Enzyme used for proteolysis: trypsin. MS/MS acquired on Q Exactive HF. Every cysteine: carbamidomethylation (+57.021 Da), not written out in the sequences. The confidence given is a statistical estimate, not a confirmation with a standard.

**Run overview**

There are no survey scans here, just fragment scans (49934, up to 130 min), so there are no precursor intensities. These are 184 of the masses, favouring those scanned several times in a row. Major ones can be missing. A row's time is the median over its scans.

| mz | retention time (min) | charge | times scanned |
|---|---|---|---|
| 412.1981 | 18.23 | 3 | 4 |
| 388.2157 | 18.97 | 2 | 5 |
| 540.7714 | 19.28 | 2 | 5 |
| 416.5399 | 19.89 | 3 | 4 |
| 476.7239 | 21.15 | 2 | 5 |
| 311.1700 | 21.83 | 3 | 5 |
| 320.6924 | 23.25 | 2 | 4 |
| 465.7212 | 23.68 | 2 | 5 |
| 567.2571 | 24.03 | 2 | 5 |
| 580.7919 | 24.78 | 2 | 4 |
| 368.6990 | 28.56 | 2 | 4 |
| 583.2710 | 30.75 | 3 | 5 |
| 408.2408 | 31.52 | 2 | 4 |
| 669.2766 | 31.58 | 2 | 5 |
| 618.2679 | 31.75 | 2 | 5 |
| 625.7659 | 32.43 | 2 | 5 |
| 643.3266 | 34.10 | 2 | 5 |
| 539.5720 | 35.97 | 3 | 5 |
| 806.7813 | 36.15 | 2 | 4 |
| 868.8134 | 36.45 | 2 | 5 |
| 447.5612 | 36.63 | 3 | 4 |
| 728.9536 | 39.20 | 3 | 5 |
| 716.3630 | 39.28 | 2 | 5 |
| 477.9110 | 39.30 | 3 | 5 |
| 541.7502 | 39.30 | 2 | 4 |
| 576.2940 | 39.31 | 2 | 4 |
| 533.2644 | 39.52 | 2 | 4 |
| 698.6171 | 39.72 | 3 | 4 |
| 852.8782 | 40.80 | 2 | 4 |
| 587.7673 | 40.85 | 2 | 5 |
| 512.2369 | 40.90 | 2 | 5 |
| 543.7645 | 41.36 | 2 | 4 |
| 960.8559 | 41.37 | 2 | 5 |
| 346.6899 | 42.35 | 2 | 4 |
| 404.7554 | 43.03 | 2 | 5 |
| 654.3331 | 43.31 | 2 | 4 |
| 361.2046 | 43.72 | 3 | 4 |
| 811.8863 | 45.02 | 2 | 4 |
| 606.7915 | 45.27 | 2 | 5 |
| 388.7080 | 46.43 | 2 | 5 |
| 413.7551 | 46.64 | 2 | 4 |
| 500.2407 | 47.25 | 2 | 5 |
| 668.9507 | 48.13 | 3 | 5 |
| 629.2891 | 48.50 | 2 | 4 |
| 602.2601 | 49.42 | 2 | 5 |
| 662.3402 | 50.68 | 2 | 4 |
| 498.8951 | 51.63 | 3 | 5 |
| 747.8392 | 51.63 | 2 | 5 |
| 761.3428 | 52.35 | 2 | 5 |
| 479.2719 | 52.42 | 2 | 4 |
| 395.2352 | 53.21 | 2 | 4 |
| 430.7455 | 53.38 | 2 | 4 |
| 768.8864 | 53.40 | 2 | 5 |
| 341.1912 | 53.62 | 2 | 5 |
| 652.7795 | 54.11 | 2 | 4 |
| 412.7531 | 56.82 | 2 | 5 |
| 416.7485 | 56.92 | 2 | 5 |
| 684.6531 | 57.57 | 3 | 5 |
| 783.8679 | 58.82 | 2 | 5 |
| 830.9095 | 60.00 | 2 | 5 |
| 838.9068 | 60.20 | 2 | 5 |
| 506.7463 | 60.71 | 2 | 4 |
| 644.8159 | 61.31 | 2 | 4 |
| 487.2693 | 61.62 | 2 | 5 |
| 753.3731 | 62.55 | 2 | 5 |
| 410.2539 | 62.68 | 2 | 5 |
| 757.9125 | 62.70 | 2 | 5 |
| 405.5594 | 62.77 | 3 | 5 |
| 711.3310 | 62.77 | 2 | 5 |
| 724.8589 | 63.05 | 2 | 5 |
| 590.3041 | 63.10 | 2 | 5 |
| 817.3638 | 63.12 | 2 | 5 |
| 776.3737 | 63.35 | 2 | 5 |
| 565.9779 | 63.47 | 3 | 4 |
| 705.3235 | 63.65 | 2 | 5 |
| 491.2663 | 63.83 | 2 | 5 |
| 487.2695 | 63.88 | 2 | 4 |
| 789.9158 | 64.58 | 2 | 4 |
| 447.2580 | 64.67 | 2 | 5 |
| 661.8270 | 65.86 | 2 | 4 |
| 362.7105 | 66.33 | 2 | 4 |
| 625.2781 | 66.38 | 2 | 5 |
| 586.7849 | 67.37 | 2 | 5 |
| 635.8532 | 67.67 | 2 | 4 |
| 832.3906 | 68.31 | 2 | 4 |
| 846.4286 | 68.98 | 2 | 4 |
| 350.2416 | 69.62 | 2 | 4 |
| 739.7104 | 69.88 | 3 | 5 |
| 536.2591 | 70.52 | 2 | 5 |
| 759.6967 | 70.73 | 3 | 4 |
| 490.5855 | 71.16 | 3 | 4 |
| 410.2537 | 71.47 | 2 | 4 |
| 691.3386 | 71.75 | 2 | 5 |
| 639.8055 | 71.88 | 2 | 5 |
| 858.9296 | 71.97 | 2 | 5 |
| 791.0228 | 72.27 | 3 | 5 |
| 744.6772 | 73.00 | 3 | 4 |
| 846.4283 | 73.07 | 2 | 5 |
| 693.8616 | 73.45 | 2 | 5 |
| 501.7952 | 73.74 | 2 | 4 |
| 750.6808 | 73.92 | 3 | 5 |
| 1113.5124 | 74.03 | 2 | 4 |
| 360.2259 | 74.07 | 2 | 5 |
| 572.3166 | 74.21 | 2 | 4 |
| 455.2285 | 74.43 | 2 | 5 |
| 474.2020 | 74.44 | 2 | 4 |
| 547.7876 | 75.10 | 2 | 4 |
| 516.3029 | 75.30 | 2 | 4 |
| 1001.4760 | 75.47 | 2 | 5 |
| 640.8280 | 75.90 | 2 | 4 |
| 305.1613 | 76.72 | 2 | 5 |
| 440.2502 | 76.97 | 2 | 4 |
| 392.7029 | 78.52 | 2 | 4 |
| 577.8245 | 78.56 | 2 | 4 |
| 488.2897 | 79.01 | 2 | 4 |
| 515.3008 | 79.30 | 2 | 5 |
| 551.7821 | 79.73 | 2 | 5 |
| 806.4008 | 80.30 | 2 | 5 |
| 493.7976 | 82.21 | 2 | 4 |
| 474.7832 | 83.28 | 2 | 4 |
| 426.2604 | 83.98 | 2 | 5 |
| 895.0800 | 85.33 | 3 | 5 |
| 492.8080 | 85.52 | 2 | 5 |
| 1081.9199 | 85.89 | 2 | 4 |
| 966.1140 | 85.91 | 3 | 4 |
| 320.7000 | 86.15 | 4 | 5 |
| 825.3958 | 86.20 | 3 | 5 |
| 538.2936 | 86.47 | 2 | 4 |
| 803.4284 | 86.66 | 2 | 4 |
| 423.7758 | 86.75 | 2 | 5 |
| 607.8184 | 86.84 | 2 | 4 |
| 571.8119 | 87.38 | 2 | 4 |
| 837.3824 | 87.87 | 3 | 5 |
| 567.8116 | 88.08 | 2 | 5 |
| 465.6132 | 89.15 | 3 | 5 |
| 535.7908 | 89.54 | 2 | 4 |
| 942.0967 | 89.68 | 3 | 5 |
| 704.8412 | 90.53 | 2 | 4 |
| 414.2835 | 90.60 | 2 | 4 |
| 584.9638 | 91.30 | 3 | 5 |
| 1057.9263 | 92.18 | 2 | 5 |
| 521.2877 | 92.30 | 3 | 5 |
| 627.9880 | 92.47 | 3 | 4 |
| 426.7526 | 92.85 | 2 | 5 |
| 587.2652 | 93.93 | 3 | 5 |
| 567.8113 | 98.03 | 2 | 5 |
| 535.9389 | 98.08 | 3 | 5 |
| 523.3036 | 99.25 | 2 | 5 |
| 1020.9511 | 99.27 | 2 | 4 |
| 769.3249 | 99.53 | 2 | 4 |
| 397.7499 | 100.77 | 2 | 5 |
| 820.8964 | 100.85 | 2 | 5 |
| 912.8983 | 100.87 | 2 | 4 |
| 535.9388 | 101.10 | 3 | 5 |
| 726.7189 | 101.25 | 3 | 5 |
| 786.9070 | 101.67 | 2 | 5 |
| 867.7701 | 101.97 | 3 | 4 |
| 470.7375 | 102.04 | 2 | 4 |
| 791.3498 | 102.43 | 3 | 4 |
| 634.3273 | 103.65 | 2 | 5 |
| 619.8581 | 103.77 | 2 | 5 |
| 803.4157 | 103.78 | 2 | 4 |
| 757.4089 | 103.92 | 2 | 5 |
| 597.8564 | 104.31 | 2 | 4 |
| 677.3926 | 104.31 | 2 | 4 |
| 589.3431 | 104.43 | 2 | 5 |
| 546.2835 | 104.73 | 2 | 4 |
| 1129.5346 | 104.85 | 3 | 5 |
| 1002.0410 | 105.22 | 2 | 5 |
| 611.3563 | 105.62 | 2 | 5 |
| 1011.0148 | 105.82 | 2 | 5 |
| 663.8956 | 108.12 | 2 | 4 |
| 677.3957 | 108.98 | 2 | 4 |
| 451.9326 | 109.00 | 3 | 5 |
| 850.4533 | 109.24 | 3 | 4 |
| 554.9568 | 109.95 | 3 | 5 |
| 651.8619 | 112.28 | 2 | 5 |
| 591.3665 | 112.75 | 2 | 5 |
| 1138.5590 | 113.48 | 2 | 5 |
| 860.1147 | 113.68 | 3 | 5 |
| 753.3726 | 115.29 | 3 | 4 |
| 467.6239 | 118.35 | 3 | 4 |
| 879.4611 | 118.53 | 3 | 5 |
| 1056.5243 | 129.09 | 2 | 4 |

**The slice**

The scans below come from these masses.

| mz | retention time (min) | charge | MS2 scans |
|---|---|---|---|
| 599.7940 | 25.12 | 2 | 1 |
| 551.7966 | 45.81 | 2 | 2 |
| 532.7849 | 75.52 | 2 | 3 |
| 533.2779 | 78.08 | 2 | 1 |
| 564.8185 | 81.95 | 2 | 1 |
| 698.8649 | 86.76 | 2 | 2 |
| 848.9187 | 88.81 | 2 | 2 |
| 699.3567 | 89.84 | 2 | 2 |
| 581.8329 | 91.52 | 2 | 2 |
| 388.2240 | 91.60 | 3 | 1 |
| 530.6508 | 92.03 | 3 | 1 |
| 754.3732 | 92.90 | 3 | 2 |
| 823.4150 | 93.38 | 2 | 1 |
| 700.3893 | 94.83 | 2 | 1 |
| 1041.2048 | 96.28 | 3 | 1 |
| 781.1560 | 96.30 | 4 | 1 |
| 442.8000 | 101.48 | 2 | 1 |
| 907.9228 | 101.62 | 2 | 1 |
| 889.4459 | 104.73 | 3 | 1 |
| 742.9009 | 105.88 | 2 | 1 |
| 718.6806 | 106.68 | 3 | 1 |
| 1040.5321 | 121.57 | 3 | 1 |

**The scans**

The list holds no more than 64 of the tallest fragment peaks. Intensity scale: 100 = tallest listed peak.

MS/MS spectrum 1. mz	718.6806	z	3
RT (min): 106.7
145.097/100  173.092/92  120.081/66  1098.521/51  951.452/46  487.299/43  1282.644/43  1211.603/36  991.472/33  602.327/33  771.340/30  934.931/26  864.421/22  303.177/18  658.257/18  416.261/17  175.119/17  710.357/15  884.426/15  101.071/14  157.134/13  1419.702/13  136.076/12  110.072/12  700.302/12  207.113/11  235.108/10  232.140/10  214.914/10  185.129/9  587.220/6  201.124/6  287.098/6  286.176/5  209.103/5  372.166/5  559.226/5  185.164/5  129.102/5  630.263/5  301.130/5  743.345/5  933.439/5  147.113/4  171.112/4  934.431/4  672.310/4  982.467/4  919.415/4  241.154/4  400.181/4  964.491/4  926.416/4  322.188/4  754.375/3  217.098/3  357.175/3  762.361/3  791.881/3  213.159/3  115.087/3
Identified fragments: 175.119 y1+, 232.140 y2+, 303.177 y3+, 416.261 y4+, 487.299 y5+, 602.327 y6+, 864.421 y8+, 951.452 y9+, 1098.521 y10+, 1211.603 y11+, 1282.644 y12+, 1419.702 y13+, 710.357 y13++, 791.881 y14++, 934.931 y17++, 991.472 y18++, 173.092 b2+, 286.176 b3+, 933.439 y9-H2O+, 934.431 y9-NH3+, 982.467 y18-H2O++, 145.097 a2+, 157.134 internal AL-CO, 171.112 internal LG, 185.129 internal AL, 207.113 internal FS-CO, 209.103 internal HA, 217.098 internal FS-H2O, 235.108 internal FS, 287.098 internal GND, 301.130 internal YH, 322.188 internal HAL, 372.166 internal YHA, 400.181 internal LGND, 110.072 H immonium, 120.081 F immonium, 136.076 Y immonium
Putative IDs:
- TALGNDYHALFSFDDALAGR - very strong, 99%

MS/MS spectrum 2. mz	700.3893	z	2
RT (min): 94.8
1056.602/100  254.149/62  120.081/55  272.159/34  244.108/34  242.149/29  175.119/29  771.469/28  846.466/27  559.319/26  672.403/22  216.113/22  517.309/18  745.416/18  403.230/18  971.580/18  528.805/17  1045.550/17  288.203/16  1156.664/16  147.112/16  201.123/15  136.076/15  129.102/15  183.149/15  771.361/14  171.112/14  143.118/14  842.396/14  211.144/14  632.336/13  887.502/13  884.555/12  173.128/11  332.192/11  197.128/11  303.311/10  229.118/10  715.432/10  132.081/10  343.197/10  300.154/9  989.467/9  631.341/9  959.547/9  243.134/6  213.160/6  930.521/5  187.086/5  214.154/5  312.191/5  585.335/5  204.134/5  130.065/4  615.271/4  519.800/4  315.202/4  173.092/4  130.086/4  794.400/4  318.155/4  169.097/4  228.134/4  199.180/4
Identified fragments: 147.112 y1+, 204.134 y2+, 332.192 y4+, 403.230 y5+, 559.319 y7+, 672.403 y8+, 771.469 y9+, 884.555 y10+, 971.580 y11+, 1156.664 y13+, 244.108 b2+, 129.102 y1-H2O+, 130.086 y1-NH3+, 216.113 a2+, 228.134 internal GVA
Putative IDs:
- GWGQSIVIGVAGAGK - very strong, 99%
Probable second peptide in the scan: GALIDSQAAIEALK (2+), giving 242.149 b3+, 715.432 y7+, 930.521 y9+, 1045.550 y10+

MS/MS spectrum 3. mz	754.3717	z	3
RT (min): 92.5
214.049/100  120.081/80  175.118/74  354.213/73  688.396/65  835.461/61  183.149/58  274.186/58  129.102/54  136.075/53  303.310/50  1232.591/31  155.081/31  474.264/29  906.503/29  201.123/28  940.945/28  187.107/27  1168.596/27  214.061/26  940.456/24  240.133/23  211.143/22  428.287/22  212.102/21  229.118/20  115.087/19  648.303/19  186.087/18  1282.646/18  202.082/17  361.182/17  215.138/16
Identified fragments: no assignments
Putative IDs: no reliable match

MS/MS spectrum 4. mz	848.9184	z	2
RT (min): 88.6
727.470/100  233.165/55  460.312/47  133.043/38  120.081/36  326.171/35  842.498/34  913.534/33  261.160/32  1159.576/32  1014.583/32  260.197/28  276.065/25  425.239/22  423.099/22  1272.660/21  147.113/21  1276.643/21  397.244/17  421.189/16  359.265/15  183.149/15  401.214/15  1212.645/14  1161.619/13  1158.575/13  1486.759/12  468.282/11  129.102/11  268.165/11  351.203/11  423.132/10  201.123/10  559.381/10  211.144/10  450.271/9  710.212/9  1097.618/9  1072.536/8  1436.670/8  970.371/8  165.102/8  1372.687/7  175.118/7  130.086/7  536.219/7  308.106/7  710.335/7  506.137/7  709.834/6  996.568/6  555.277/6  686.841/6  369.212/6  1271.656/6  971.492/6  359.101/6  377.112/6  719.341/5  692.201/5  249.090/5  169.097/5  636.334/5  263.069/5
Identified fragments: 147.113 y1+, 260.197 y2+, 359.265 y3+, 460.312 y4+, 559.381 y5+, 727.470 y7+, 842.498 y8+, 913.534 y9+, 1014.583 y10+, 1161.619 y11+, 1276.643 y12+, 1436.670 y13+, 261.160 b2+, 421.189 b3+, 536.219 b4+, 970.371 b8+, 129.102 y1-H2O+, 130.086 y1-NH3+, 996.568 y10-H2O+, 1097.618 y11-CH4SO+, 1212.645 y12-CH4SO+, 709.834 y13-H2O++, 710.335 y13-NH3++, 233.165 a2+, 169.097 internal PA, 201.123 internal VT, 249.090 internal M[+15.9949]T, 263.069 internal N[+0.9840]M[+15.9949], 268.165 internal PAV, 276.065 internal CN[+0.9840], 308.106 internal FC, 369.212 internal PAVT, 423.099 internal CN[+0.9840]M[+15.9949], 423.132 internal FCN[+0.9840], 468.282 internal PAVTV, 120.081 F immonium, 133.043 C(cam) immonium
Putative IDs:
- LFCN[+0.9840]M[+15.9949]TADPAVTVIK - very strong, 99%

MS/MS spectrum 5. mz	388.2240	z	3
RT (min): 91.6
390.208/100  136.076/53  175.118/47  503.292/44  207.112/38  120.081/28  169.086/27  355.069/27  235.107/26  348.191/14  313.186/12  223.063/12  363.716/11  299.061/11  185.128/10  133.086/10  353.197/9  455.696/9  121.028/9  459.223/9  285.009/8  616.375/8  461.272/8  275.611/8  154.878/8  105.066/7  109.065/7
Identified fragments: 175.118 y1+, 390.208 y3+, 503.292 y4+, 616.375 y5+, 235.107 b2+, 348.191 b3+, 363.716 y6-H2O++, 207.112 a2+, 185.128 internal LA, 313.186 internal LAQ, 136.076 Y immonium
Putative IDs:
- AYLAQLISQR - very strong, 99%

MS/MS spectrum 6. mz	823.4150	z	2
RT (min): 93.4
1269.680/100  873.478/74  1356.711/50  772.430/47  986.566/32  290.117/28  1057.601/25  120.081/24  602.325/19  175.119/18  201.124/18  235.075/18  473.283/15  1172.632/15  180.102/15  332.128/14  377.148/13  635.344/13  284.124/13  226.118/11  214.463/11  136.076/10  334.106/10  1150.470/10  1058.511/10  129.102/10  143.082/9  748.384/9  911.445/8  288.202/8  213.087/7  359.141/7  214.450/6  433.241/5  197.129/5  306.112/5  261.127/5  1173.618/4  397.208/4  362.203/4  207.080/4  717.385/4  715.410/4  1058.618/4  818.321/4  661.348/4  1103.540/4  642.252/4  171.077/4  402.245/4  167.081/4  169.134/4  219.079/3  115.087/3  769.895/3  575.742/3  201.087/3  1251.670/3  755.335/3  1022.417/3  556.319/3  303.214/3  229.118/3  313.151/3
Identified fragments: 175.119 y1+, 288.202 y2+, 402.245 y3+, 473.283 y4+, 602.325 y5+, 715.410 y6+, 772.430 y7+, 873.478 y8+, 986.566 y9+, 1057.601 y10+, 1172.632 y11+, 1269.680 y12+, 635.344 y12++, 1356.711 y13+, 143.082 b2+, 290.117 b3+, 377.148 b4+, 1251.670 y12-H2O+, 226.118 b3-CH4SO+, 313.151 b4-CH4SO+, 359.141 b4-H2O+, 642.252 b7-H2O+, 755.335 b8-H2O+, 115.087 a2+, 201.087 internal EA, 207.080 internal M[+15.9949]S-CO, 213.087 internal PD, 219.079 internal AM[+15.9949], 235.075 internal M[+15.9949]S, 284.124 internal PDA, 306.112 internal AM[+15.9949]S, 332.128 internal M[+15.9949]SP, 397.208 internal PDAL
Putative IDs:
- AAM[+15.9949]SPDALTGLEANLR - very strong, 99%

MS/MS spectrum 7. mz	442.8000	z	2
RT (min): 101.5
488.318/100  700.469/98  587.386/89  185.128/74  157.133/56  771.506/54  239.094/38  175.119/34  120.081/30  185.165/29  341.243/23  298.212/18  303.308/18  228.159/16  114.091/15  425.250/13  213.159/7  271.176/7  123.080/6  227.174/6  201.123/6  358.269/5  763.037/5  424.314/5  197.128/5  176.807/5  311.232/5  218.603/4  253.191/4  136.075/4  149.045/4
Identified fragments: 175.119 y1+, 488.318 y4+, 587.386 y5+, 700.469 y6+, 771.506 y7+, 185.128 b2+, 298.212 b3+, 271.176 y2-NH3+, 157.133 a2+, 185.165 internal LV-CO, 201.123 internal SI, 213.159 internal LV, 227.174 internal IL
Putative IDs:
- LALVSILR - very strong, 99%

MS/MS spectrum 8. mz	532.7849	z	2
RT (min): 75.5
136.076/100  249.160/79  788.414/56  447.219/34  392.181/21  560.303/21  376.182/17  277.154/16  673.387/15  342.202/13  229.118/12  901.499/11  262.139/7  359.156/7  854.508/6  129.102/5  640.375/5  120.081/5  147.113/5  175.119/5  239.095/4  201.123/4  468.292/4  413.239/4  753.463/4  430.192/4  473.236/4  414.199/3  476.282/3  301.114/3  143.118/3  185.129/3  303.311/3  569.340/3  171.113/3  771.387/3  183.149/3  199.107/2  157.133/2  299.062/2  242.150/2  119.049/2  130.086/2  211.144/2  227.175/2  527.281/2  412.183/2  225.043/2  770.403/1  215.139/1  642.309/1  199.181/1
Identified fragments: 147.113 y1+, 262.139 y2+, 376.182 y3+, 447.219 y4+, 560.303 y5+, 673.387 y6+, 788.414 y7+, 901.499 y8+, 277.154 b2+, 392.181 b3+, 129.102 y1-H2O+, 130.086 y1-NH3+, 359.156 y3-NH3+, 430.192 y4-NH3+, 770.403 y7-H2O+, 771.387 y7-NH3+, 249.160 a2+, 157.133 internal IA-CO, 185.129 internal IA, 199.181 internal LI-CO, 201.123 internal LD-CO, 227.175 internal LI, 229.118 internal LD, 301.114 internal AND, 342.202 internal LDL, 413.239 internal DLIA, 414.199 internal IAND, 136.076 Y immonium
Putative IDs:
- YLDLIANDK - very strong, 99%

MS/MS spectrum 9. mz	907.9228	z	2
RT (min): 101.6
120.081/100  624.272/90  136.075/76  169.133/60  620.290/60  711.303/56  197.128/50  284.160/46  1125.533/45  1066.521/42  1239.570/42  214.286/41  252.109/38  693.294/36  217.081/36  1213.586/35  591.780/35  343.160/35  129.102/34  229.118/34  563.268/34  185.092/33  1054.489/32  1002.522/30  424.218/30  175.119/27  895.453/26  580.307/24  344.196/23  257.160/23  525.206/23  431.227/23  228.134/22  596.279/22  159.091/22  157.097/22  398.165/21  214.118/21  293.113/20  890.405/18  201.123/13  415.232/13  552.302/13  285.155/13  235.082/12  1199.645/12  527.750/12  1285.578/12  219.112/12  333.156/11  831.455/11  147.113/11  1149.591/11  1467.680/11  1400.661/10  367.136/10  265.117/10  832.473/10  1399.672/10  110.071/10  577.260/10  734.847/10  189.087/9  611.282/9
Identified fragments: 147.113 y1+, 552.302 y4+, 895.453 y7+, 1066.521 y9+, 1213.586 y10+, 1399.672 y11+, 217.081 b2+, 129.102 y1-H2O+, 831.455 y7-CH4SO+, 1002.522 y9-CH4SO+, 1149.591 y10-CH4SO+, 398.165 b5-H2O+, 189.087 a2+, 120.081 F immonium, 136.075 Y immonium, 159.091 W immonium
Putative IDs:
- SEAGAWFGNPM[+15.9949]VYLEK - strong, 90%

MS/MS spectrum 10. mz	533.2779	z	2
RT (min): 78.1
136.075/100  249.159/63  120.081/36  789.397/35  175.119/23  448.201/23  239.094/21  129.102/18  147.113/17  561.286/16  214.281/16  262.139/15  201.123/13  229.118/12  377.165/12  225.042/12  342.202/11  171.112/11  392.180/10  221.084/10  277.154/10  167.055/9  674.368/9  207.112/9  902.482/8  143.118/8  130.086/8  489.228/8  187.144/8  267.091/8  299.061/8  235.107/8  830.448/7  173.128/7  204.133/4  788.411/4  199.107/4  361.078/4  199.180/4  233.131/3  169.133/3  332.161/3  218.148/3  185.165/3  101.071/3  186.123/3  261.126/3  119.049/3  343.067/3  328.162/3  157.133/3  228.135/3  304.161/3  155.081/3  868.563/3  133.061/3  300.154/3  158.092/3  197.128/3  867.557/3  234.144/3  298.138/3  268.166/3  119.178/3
Relative to scan 8, the neutral mass is about 0.99 Da heavier. The peaks in common include scan 8's b2+, b3+, y1+ and y2+. Moved by the same mass: that scan's y3+ to 377.165, y4+ to 448.201, y5+ to 561.286, y6+ to 674.368, y7+ to 789.397.
Identified fragments: 147.113 y1+, 262.139 y2+, 377.165 y3+, 448.201 y4+, 561.286 y5+, 674.368 y6+, 789.397 y7+, 902.482 y8+, 277.154 b2+, 392.180 b3+, 129.102 y1-H2O+, 130.086 y1-NH3+, 249.159 a2+, 201.123 internal LD-CO, 229.118 internal LD, 300.154 internal IAN[+0.9840], 342.202 internal LDL, 136.075 Y immonium
Putative IDs:
- YLDLIAN[+0.9840]DK - very strong, 99%

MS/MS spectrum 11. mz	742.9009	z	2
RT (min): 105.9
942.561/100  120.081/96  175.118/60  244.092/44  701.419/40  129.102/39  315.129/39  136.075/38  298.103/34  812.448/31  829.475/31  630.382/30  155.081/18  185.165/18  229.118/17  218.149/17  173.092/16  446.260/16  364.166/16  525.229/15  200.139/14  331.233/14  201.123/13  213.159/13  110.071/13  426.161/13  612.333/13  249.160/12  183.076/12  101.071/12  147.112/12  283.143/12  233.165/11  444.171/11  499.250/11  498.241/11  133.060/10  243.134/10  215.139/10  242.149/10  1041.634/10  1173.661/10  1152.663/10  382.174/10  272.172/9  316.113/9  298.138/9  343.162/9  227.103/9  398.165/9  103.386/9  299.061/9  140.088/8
Identified fragments: 147.112 y1+, 218.149 y2+, 331.233 y3+, 446.260 y4+, 630.382 y6+, 701.419 y7+, 829.475 y8+, 942.561 y9+, 1041.634 y10+, 316.113 b3+, 444.171 b4+, 129.102 y1-H2O+, 200.139 y2-H2O+, 201.123 y2-NH3+, 812.448 y8-NH3+, 1152.663 y11-NH3+, 183.076 b2-H2O+, 298.103 b3-H2O+, 426.161 b4-H2O+, 525.229 b5-H2O+, 173.092 a2+, 185.165 internal VL-CO, 213.159 internal VL, 229.118 internal LD, 242.149 internal LQ, 244.092 internal DQ, 315.129 internal ADQ, 343.162 internal DQV, 101.071 Q immonium
Putative IDs:
- EADQVLQAALDIAK - very strong, 99%

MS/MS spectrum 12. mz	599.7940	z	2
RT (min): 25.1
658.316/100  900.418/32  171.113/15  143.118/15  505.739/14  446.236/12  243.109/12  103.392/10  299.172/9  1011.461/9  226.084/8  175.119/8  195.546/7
Identified fragments: 175.119 y1+, 446.236 y4+, 658.316 y6+, 900.418 y8+, 171.113 b2+, 299.172 b3+, 505.739 y9-H2O++, 143.118 a2+, 243.109 internal QN
Putative IDs:
- AVQNQPDEAAR - very strong, 99%

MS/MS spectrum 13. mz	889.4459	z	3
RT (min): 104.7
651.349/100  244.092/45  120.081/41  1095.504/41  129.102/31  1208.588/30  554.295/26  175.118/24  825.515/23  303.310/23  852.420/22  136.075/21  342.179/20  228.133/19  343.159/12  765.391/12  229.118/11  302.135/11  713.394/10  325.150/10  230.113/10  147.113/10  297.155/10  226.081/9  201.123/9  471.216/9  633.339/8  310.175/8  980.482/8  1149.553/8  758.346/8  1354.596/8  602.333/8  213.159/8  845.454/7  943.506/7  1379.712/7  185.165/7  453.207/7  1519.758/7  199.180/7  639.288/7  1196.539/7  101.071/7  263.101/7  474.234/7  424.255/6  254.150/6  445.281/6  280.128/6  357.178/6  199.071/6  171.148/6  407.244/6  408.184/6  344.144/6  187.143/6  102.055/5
Identified fragments: 147.113 y1+, 310.175 y2+, 554.295 y4+, 651.349 y5+, 765.391 y6+, 852.420 y7+, 980.482 y8+, 1095.504 y9+, 1208.588 y10+, 244.092 b2+, 343.159 b3+, 471.216 b4+, 758.346 b6+, 129.102 y1-H2O+, 226.081 b2-H2O+, 325.150 b3-H2O+, 453.207 b4-H2O+, 639.288 b5-H2O+, 102.055 a1+, 185.165 internal VL-CO, 201.123 internal LD-CO, 213.159 internal VL, 228.133 internal VQ, 229.118 internal LD, 230.113 internal TQ, 342.179 internal NVQ, 357.178 internal LDQ, 474.234 internal PFTQ, 101.071 Q immonium, 120.081 F immonium, 136.075 Y immonium
Putative IDs:
- ENVQWTKPFTQVLDQSNPPFYK - very strong, 99%

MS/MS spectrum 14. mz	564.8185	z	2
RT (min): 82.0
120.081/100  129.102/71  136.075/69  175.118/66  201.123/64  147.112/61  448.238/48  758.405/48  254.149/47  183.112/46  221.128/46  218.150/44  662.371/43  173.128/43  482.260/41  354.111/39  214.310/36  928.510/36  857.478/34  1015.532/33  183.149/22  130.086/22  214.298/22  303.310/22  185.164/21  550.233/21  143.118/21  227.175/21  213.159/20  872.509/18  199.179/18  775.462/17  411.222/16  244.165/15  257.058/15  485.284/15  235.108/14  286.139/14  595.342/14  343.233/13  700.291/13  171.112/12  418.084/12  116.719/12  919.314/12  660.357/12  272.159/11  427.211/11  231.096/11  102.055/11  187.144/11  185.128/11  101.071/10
Identified fragments: 147.112 y1+, 411.222 y3+, 482.260 y4+, 595.342 y5+, 758.405 y6+, 857.478 y7+, 928.510 y8+, 201.123 b2+, 272.159 b3+, 129.102 y1-H2O+, 130.086 y1-NH3+, 183.112 b2-H2O+, 254.149 b3-H2O+, 173.128 a2+, 244.165 a3+, 136.075 Y immonium
Putative IDs:
- LSAVYLAYTK - very strong, 99%

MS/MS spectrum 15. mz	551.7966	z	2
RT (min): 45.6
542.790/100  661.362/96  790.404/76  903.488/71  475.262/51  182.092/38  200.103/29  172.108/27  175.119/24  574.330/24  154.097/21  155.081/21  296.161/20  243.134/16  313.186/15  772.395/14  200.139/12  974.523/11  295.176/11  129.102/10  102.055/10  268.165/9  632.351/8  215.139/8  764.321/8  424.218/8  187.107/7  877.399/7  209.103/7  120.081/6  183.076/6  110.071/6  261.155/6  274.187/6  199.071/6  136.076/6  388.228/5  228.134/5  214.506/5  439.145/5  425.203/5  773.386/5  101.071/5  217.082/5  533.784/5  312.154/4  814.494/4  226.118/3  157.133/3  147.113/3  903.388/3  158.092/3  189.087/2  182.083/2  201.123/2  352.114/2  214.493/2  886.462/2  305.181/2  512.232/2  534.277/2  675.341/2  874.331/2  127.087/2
Identified fragments: no assignments
Putative IDs: unassigned

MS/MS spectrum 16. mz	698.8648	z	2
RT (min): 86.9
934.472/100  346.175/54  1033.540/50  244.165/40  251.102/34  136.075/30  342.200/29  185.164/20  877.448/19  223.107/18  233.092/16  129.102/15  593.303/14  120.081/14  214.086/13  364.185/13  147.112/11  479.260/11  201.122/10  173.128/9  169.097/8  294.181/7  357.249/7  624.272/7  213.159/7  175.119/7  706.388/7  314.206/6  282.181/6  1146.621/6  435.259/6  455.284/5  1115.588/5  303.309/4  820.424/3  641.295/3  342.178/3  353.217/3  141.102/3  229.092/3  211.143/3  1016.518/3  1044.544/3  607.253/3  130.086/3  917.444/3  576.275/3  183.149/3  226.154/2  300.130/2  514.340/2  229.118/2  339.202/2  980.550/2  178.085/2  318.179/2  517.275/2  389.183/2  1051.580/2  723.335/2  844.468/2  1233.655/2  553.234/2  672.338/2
Identified fragments: 147.112 y1+, 294.181 y2+, 479.260 y4+, 593.303 y5+, 706.388 y6+, 820.424 y7+, 877.448 y8+, 934.472 y9+, 1033.540 y10+, 517.275 y10++, 1146.621 y11+, 1233.655 y12+, 251.102 b2+, 364.185 b3+, 129.102 y1-H2O+, 130.086 y1-NH3+, 576.275 y5-NH3+, 917.444 y9-NH3+, 1016.518 y10-NH3+, 233.092 b2-H2O+, 346.175 b3-H2O+, 223.107 a2+, 173.128 internal SI-CO, 185.164 internal IV-CO, 201.122 internal SI, 213.159 internal IV, 229.092 internal NN, 300.130 internal NNA, 342.178 internal NIN, 120.081 F immonium, 136.075 Y immonium
Putative IDs:
- YSIVGGNINNAFK - very strong, 99%

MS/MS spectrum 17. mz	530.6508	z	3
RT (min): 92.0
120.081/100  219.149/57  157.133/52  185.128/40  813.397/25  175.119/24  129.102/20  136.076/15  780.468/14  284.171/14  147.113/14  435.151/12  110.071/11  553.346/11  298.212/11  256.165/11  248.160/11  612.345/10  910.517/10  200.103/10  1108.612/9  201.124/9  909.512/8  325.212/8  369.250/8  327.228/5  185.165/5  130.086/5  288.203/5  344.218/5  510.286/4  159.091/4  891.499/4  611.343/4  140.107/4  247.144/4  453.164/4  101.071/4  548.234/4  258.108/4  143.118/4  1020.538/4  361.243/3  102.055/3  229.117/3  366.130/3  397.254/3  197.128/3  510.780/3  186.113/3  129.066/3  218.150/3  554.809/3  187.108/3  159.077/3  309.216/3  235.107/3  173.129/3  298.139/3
Identified fragments: 147.113 y1+, 284.171 y2+, 397.254 y3+, 553.346 y5+, 780.468 y8+, 909.512 y9+, 1108.612 y11+, 554.809 y11++, 611.343 y12++, 185.128 b2+, 298.212 b3+, 369.250 b4+, 129.102 y1-H2O+, 130.086 y1-NH3+, 891.499 y9-H2O+, 1020.538 y10-NH3+, 510.286 y10-H2O++, 510.780 y10-NH3++, 157.133 a2+, 256.165 internal AIA, 101.071 Q immonium, 102.055 E immonium, 110.071 H immonium
Putative IDs:
- LAIAIAQEGGIGVIHK - very strong, 99%

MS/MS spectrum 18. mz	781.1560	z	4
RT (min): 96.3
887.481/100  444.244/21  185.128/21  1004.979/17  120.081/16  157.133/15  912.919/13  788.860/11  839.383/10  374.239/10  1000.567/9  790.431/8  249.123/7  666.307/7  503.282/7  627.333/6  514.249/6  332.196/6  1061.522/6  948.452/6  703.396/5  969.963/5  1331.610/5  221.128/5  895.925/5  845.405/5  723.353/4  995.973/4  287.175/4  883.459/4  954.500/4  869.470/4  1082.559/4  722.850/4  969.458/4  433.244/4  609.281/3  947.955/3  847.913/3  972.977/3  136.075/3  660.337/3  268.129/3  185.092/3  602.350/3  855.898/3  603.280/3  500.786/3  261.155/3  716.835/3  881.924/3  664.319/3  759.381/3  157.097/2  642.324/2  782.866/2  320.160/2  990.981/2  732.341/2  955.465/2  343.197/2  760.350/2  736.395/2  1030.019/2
Identified fragments: 261.155 y3+, 374.239 y4+, 503.282 y5+, 602.350 y6+, 703.396 y7+, 790.431 y8+, 887.481 y9+, 444.244 y9++, 1000.567 y10+, 500.786 y10++, 185.128 b2+, 332.196 b3+, 433.244 b4+, 847.913 b17++, 947.955 b19++, 1004.979 b20++, 1061.522 b21++, 343.197 y7-H2O++, 869.470 y9-H2O+, 660.337 b7-H2O+, 995.973 b20-H2O++, 157.133 a2+, 157.097 internal VG, 185.092 internal PS, 221.128 internal FT-CO, 249.123 internal FT, 320.160 internal AFT, 514.249 internal PSTVE, 627.333 internal PSTVEL, 120.081 F immonium, 948.452 b19++ 13C
Putative IDs:
- IAFTGSTPVGSHIM[+15.9949]HAAAENIIPSTVELGGK - strong, 90%

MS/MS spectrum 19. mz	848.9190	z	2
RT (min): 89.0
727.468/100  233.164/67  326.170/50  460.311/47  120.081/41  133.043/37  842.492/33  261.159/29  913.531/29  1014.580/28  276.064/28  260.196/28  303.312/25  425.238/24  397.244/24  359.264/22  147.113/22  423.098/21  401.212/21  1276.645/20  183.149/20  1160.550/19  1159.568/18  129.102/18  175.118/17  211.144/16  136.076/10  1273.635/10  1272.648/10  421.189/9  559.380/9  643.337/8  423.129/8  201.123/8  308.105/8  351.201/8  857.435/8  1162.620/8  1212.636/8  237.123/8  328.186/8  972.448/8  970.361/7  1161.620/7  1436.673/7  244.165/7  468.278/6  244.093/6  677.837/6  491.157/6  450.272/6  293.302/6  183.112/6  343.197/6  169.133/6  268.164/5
The same precursor as scan 4 and at about the same time. Shared peaks include that scan's y5+, y7+, y8+, y9+, y10+, y11+, y12+ and y13+.
Identified fragments: 147.113 y1+, 260.196 y2+, 359.264 y3+, 460.311 y4+, 559.380 y5+, 727.468 y7+, 842.492 y8+, 913.531 y9+, 1014.580 y10+, 1161.620 y11+, 1276.645 y12+, 1436.673 y13+, 261.159 b2+, 421.189 b3+, 970.361 b8+, 129.102 y1-H2O+, 1212.636 y12-CH4SO+, 233.164 a2+, 183.112 internal VT-H2O, 201.123 internal VT, 268.164 internal PAV, 276.064 internal CN[+0.9840], 308.105 internal FC, 423.098 internal CN[+0.9840]M[+15.9949], 423.129 internal FCN[+0.9840], 468.278 internal PAVTV, 120.081 F immonium, 133.043 C(cam) immonium, 1162.620 y11+ 13C
Putative IDs:
- LFCN[+0.9840]M[+15.9949]TADPAVTVIK - very strong, 99%

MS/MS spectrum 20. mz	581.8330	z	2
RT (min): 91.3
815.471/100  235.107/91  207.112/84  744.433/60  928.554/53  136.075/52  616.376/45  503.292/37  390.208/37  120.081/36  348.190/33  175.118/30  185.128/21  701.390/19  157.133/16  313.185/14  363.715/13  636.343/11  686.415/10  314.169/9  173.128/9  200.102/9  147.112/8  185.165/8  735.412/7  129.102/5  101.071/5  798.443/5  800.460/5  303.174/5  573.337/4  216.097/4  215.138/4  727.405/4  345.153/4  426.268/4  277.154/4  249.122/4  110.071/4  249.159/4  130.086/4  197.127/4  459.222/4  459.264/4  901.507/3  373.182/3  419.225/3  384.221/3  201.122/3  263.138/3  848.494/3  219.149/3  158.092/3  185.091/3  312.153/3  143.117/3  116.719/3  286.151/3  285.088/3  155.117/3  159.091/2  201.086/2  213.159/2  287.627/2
The same neutral mass as scan 5, at another charge and at about the same time. Shared peaks include scan 5's b2+, b3+, y1+, y3+, y4+ and y5+.
Identified fragments: 175.118 y1+, 303.174 y2+, 390.208 y3+, 503.292 y4+, 616.376 y5+, 744.433 y6+, 815.471 y7+, 928.554 y8+, 235.107 b2+, 348.190 b3+, 419.225 b4+, 158.092 y1-NH3+, 286.151 y2-NH3+, 373.182 y3-NH3+, 727.405 y6-NH3+, 363.715 y6-H2O++, 798.443 y7-NH3+, 207.112 a2+, 157.133 internal LA-CO, 173.128 internal IS-CO, 185.128 internal LA, 200.102 internal AQ, 201.122 internal IS, 216.097 internal SQ, 249.159 internal YL-CO, 277.154 internal YL, 313.185 internal LAQ, 426.268 internal LAQL, 101.071 Q immonium, 136.075 Y immonium
Putative IDs:
- AYLAQLISQR - very strong, 99%
Probable second peptide in the scan: GGFTVELNGIR (2+), giving 459.264 y4+, 701.390 y6+, 800.460 y7+, 901.507 y8+

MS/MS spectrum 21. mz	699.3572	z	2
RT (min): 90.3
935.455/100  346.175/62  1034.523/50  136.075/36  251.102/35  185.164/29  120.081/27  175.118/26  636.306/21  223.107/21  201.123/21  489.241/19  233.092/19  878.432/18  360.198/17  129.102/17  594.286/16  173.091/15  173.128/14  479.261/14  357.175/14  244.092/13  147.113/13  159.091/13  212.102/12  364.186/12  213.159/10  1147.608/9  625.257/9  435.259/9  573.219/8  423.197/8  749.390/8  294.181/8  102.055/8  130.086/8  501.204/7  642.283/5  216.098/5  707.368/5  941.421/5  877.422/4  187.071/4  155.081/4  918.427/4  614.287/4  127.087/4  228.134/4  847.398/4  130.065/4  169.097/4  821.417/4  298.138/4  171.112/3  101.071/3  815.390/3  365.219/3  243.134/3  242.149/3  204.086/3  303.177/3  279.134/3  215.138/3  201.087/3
Relative to scan 16, the neutral mass is about 0.98 Da heavier. The peaks in common include that scan's b2+, b3+, y1+, y2+ and y4+. Shifted by that mass: scan 16's y5+ to 594.286, y6+ to 707.368, y7+ to 821.417, y8+ to 878.432, y9+ to 935.455.
Identified fragments: 147.113 y1+, 294.181 y2+, 365.219 y3+, 479.261 y4+, 594.286 y5+, 707.368 y6+, 821.417 y7+, 878.432 y8+, 935.455 y9+, 1034.523 y10+, 1147.608 y11+, 251.102 b2+, 364.186 b3+, 129.102 y1-H2O+, 130.086 y1-NH3+, 918.427 y9-NH3+, 233.092 b2-H2O+, 346.175 b3-H2O+, 223.107 a2+, 173.128 internal SI-CO, 185.164 internal IV-CO, 201.123 internal SI, 213.159 internal IV, 228.134 internal NI, 120.081 F immonium, 136.075 Y immonium
Putative IDs:
- YSIVGGNIN[+0.9840]NAFK - strong, 95%

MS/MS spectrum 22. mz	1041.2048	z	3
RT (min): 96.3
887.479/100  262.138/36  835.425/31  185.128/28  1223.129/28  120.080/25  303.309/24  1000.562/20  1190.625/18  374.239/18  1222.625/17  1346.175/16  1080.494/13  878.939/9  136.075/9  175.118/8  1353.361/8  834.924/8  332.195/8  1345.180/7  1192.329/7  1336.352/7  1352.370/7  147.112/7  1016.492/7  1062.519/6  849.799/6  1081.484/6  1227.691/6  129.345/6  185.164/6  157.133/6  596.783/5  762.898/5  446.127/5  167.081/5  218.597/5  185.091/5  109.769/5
Same neutral mass as scan 18, at another charge and at about the same time. The peaks in common include that scan's b2+, b3+, y4+, y9+ and y10+.
Identified fragments: 147.112 y1+, 374.239 y4+, 887.479 y9+, 1000.562 y10+, 1227.691 y12+, 1222.625 y24++, 1345.180 y27++, 185.128 b2+, 332.195 b3+, 1190.625 y24-CH4SO++, 157.133 a2+, 167.081 internal PS-H2O, 185.091 internal PS, 120.080 F immonium, 1223.129 y24++ 13C
Putative IDs:
- IAFTGSTPVGSHIM[+15.9949]HAAAENIIPSTVELGGK - strong, 90%

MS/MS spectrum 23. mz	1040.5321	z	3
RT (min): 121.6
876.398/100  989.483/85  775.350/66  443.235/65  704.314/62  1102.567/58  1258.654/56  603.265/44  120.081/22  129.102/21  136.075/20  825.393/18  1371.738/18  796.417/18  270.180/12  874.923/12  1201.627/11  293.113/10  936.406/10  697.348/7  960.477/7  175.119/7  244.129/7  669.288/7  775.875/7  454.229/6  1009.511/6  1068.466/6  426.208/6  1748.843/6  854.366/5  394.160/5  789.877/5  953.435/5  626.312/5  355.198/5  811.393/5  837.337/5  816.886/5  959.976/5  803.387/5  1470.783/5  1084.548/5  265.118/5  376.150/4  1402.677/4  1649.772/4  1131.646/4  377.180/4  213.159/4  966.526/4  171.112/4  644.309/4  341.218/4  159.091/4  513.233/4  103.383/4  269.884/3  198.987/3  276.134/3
Identified fragments: 175.119 y1+, 443.235 y4+, 603.265 y5+, 704.314 y6+, 775.350 y7+, 876.398 y8+, 989.483 y9+, 1102.567 y10+, 1201.627 y11+, 1258.654 y12+, 1371.738 y13+, 293.113 b2+, 394.160 b3+, 669.288 b5+, 854.366 b7+, 953.435 b8+, 1068.466 b9+, 789.877 b14++, 1649.772 b15+, 825.393 b15++, 1748.843 b16+, 874.923 b16++, 959.976 b18++, 1009.511 b19++, 426.208 y4-NH3+, 1084.548 y10-H2O+, 376.150 b3-H2O+, 837.337 b7-NH3+, 936.406 b8-NH3+, 816.886 b15-NH3++, 265.118 a2+, 171.112 internal AV, 213.159 internal VL, 244.129 internal DK, 270.180 internal VLG, 276.134 internal FQ, 341.218 internal GLAV, 377.180 internal TFQ, 454.229 internal PDGLA, 120.081 F immonium, 136.075 Y immonium, 960.477 b18++ 13C
Putative IDs:
- YETFQNAVDKPDGLAVLGVLITATCPGNR - very strong, 99%

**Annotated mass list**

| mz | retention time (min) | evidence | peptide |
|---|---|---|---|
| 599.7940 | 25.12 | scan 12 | AVQNQPDEAAR |
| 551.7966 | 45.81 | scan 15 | unassigned |
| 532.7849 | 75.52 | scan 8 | YLDLIANDK |
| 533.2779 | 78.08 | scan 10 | YLDLIAN[+0.9840]DK |
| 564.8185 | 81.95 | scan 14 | LSAVYLAYTK |
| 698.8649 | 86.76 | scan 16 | YSIVGGNINNAFK |
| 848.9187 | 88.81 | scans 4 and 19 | LFCN[+0.9840]M[+15.9949]TADPAVTVIK |
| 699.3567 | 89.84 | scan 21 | YSIVGGNIN[+0.9840]NAFK |
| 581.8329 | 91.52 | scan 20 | AYLAQLISQR |
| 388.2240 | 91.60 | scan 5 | AYLAQLISQR |
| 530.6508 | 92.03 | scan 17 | LAIAIAQEGGIGVIHK |
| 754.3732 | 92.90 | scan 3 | unassigned |
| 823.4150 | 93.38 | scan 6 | AAM[+15.9949]SPDALTGLEANLR |
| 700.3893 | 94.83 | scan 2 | GWGQSIVIGVAGAGK |
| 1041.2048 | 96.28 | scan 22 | IAFTGSTPVGSHIM[+15.9949]HAAAENIIPSTVELGGK |
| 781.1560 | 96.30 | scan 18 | IAFTGSTPVGSHIM[+15.9949]HAAAENIIPSTVELGGK |
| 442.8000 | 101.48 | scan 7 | LALVSILR |
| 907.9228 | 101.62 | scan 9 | SEAGAWFGNPM[+15.9949]VYLEK |
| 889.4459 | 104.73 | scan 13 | ENVQWTKPFTQVLDQSNPPFYK |
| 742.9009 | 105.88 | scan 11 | EADQVLQAALDIAK |
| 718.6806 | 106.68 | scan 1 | TALGNDYHALFSFDDALAGR |
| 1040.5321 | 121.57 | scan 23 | YETFQNAVDKPDGLAVLGVLITATCPGNR |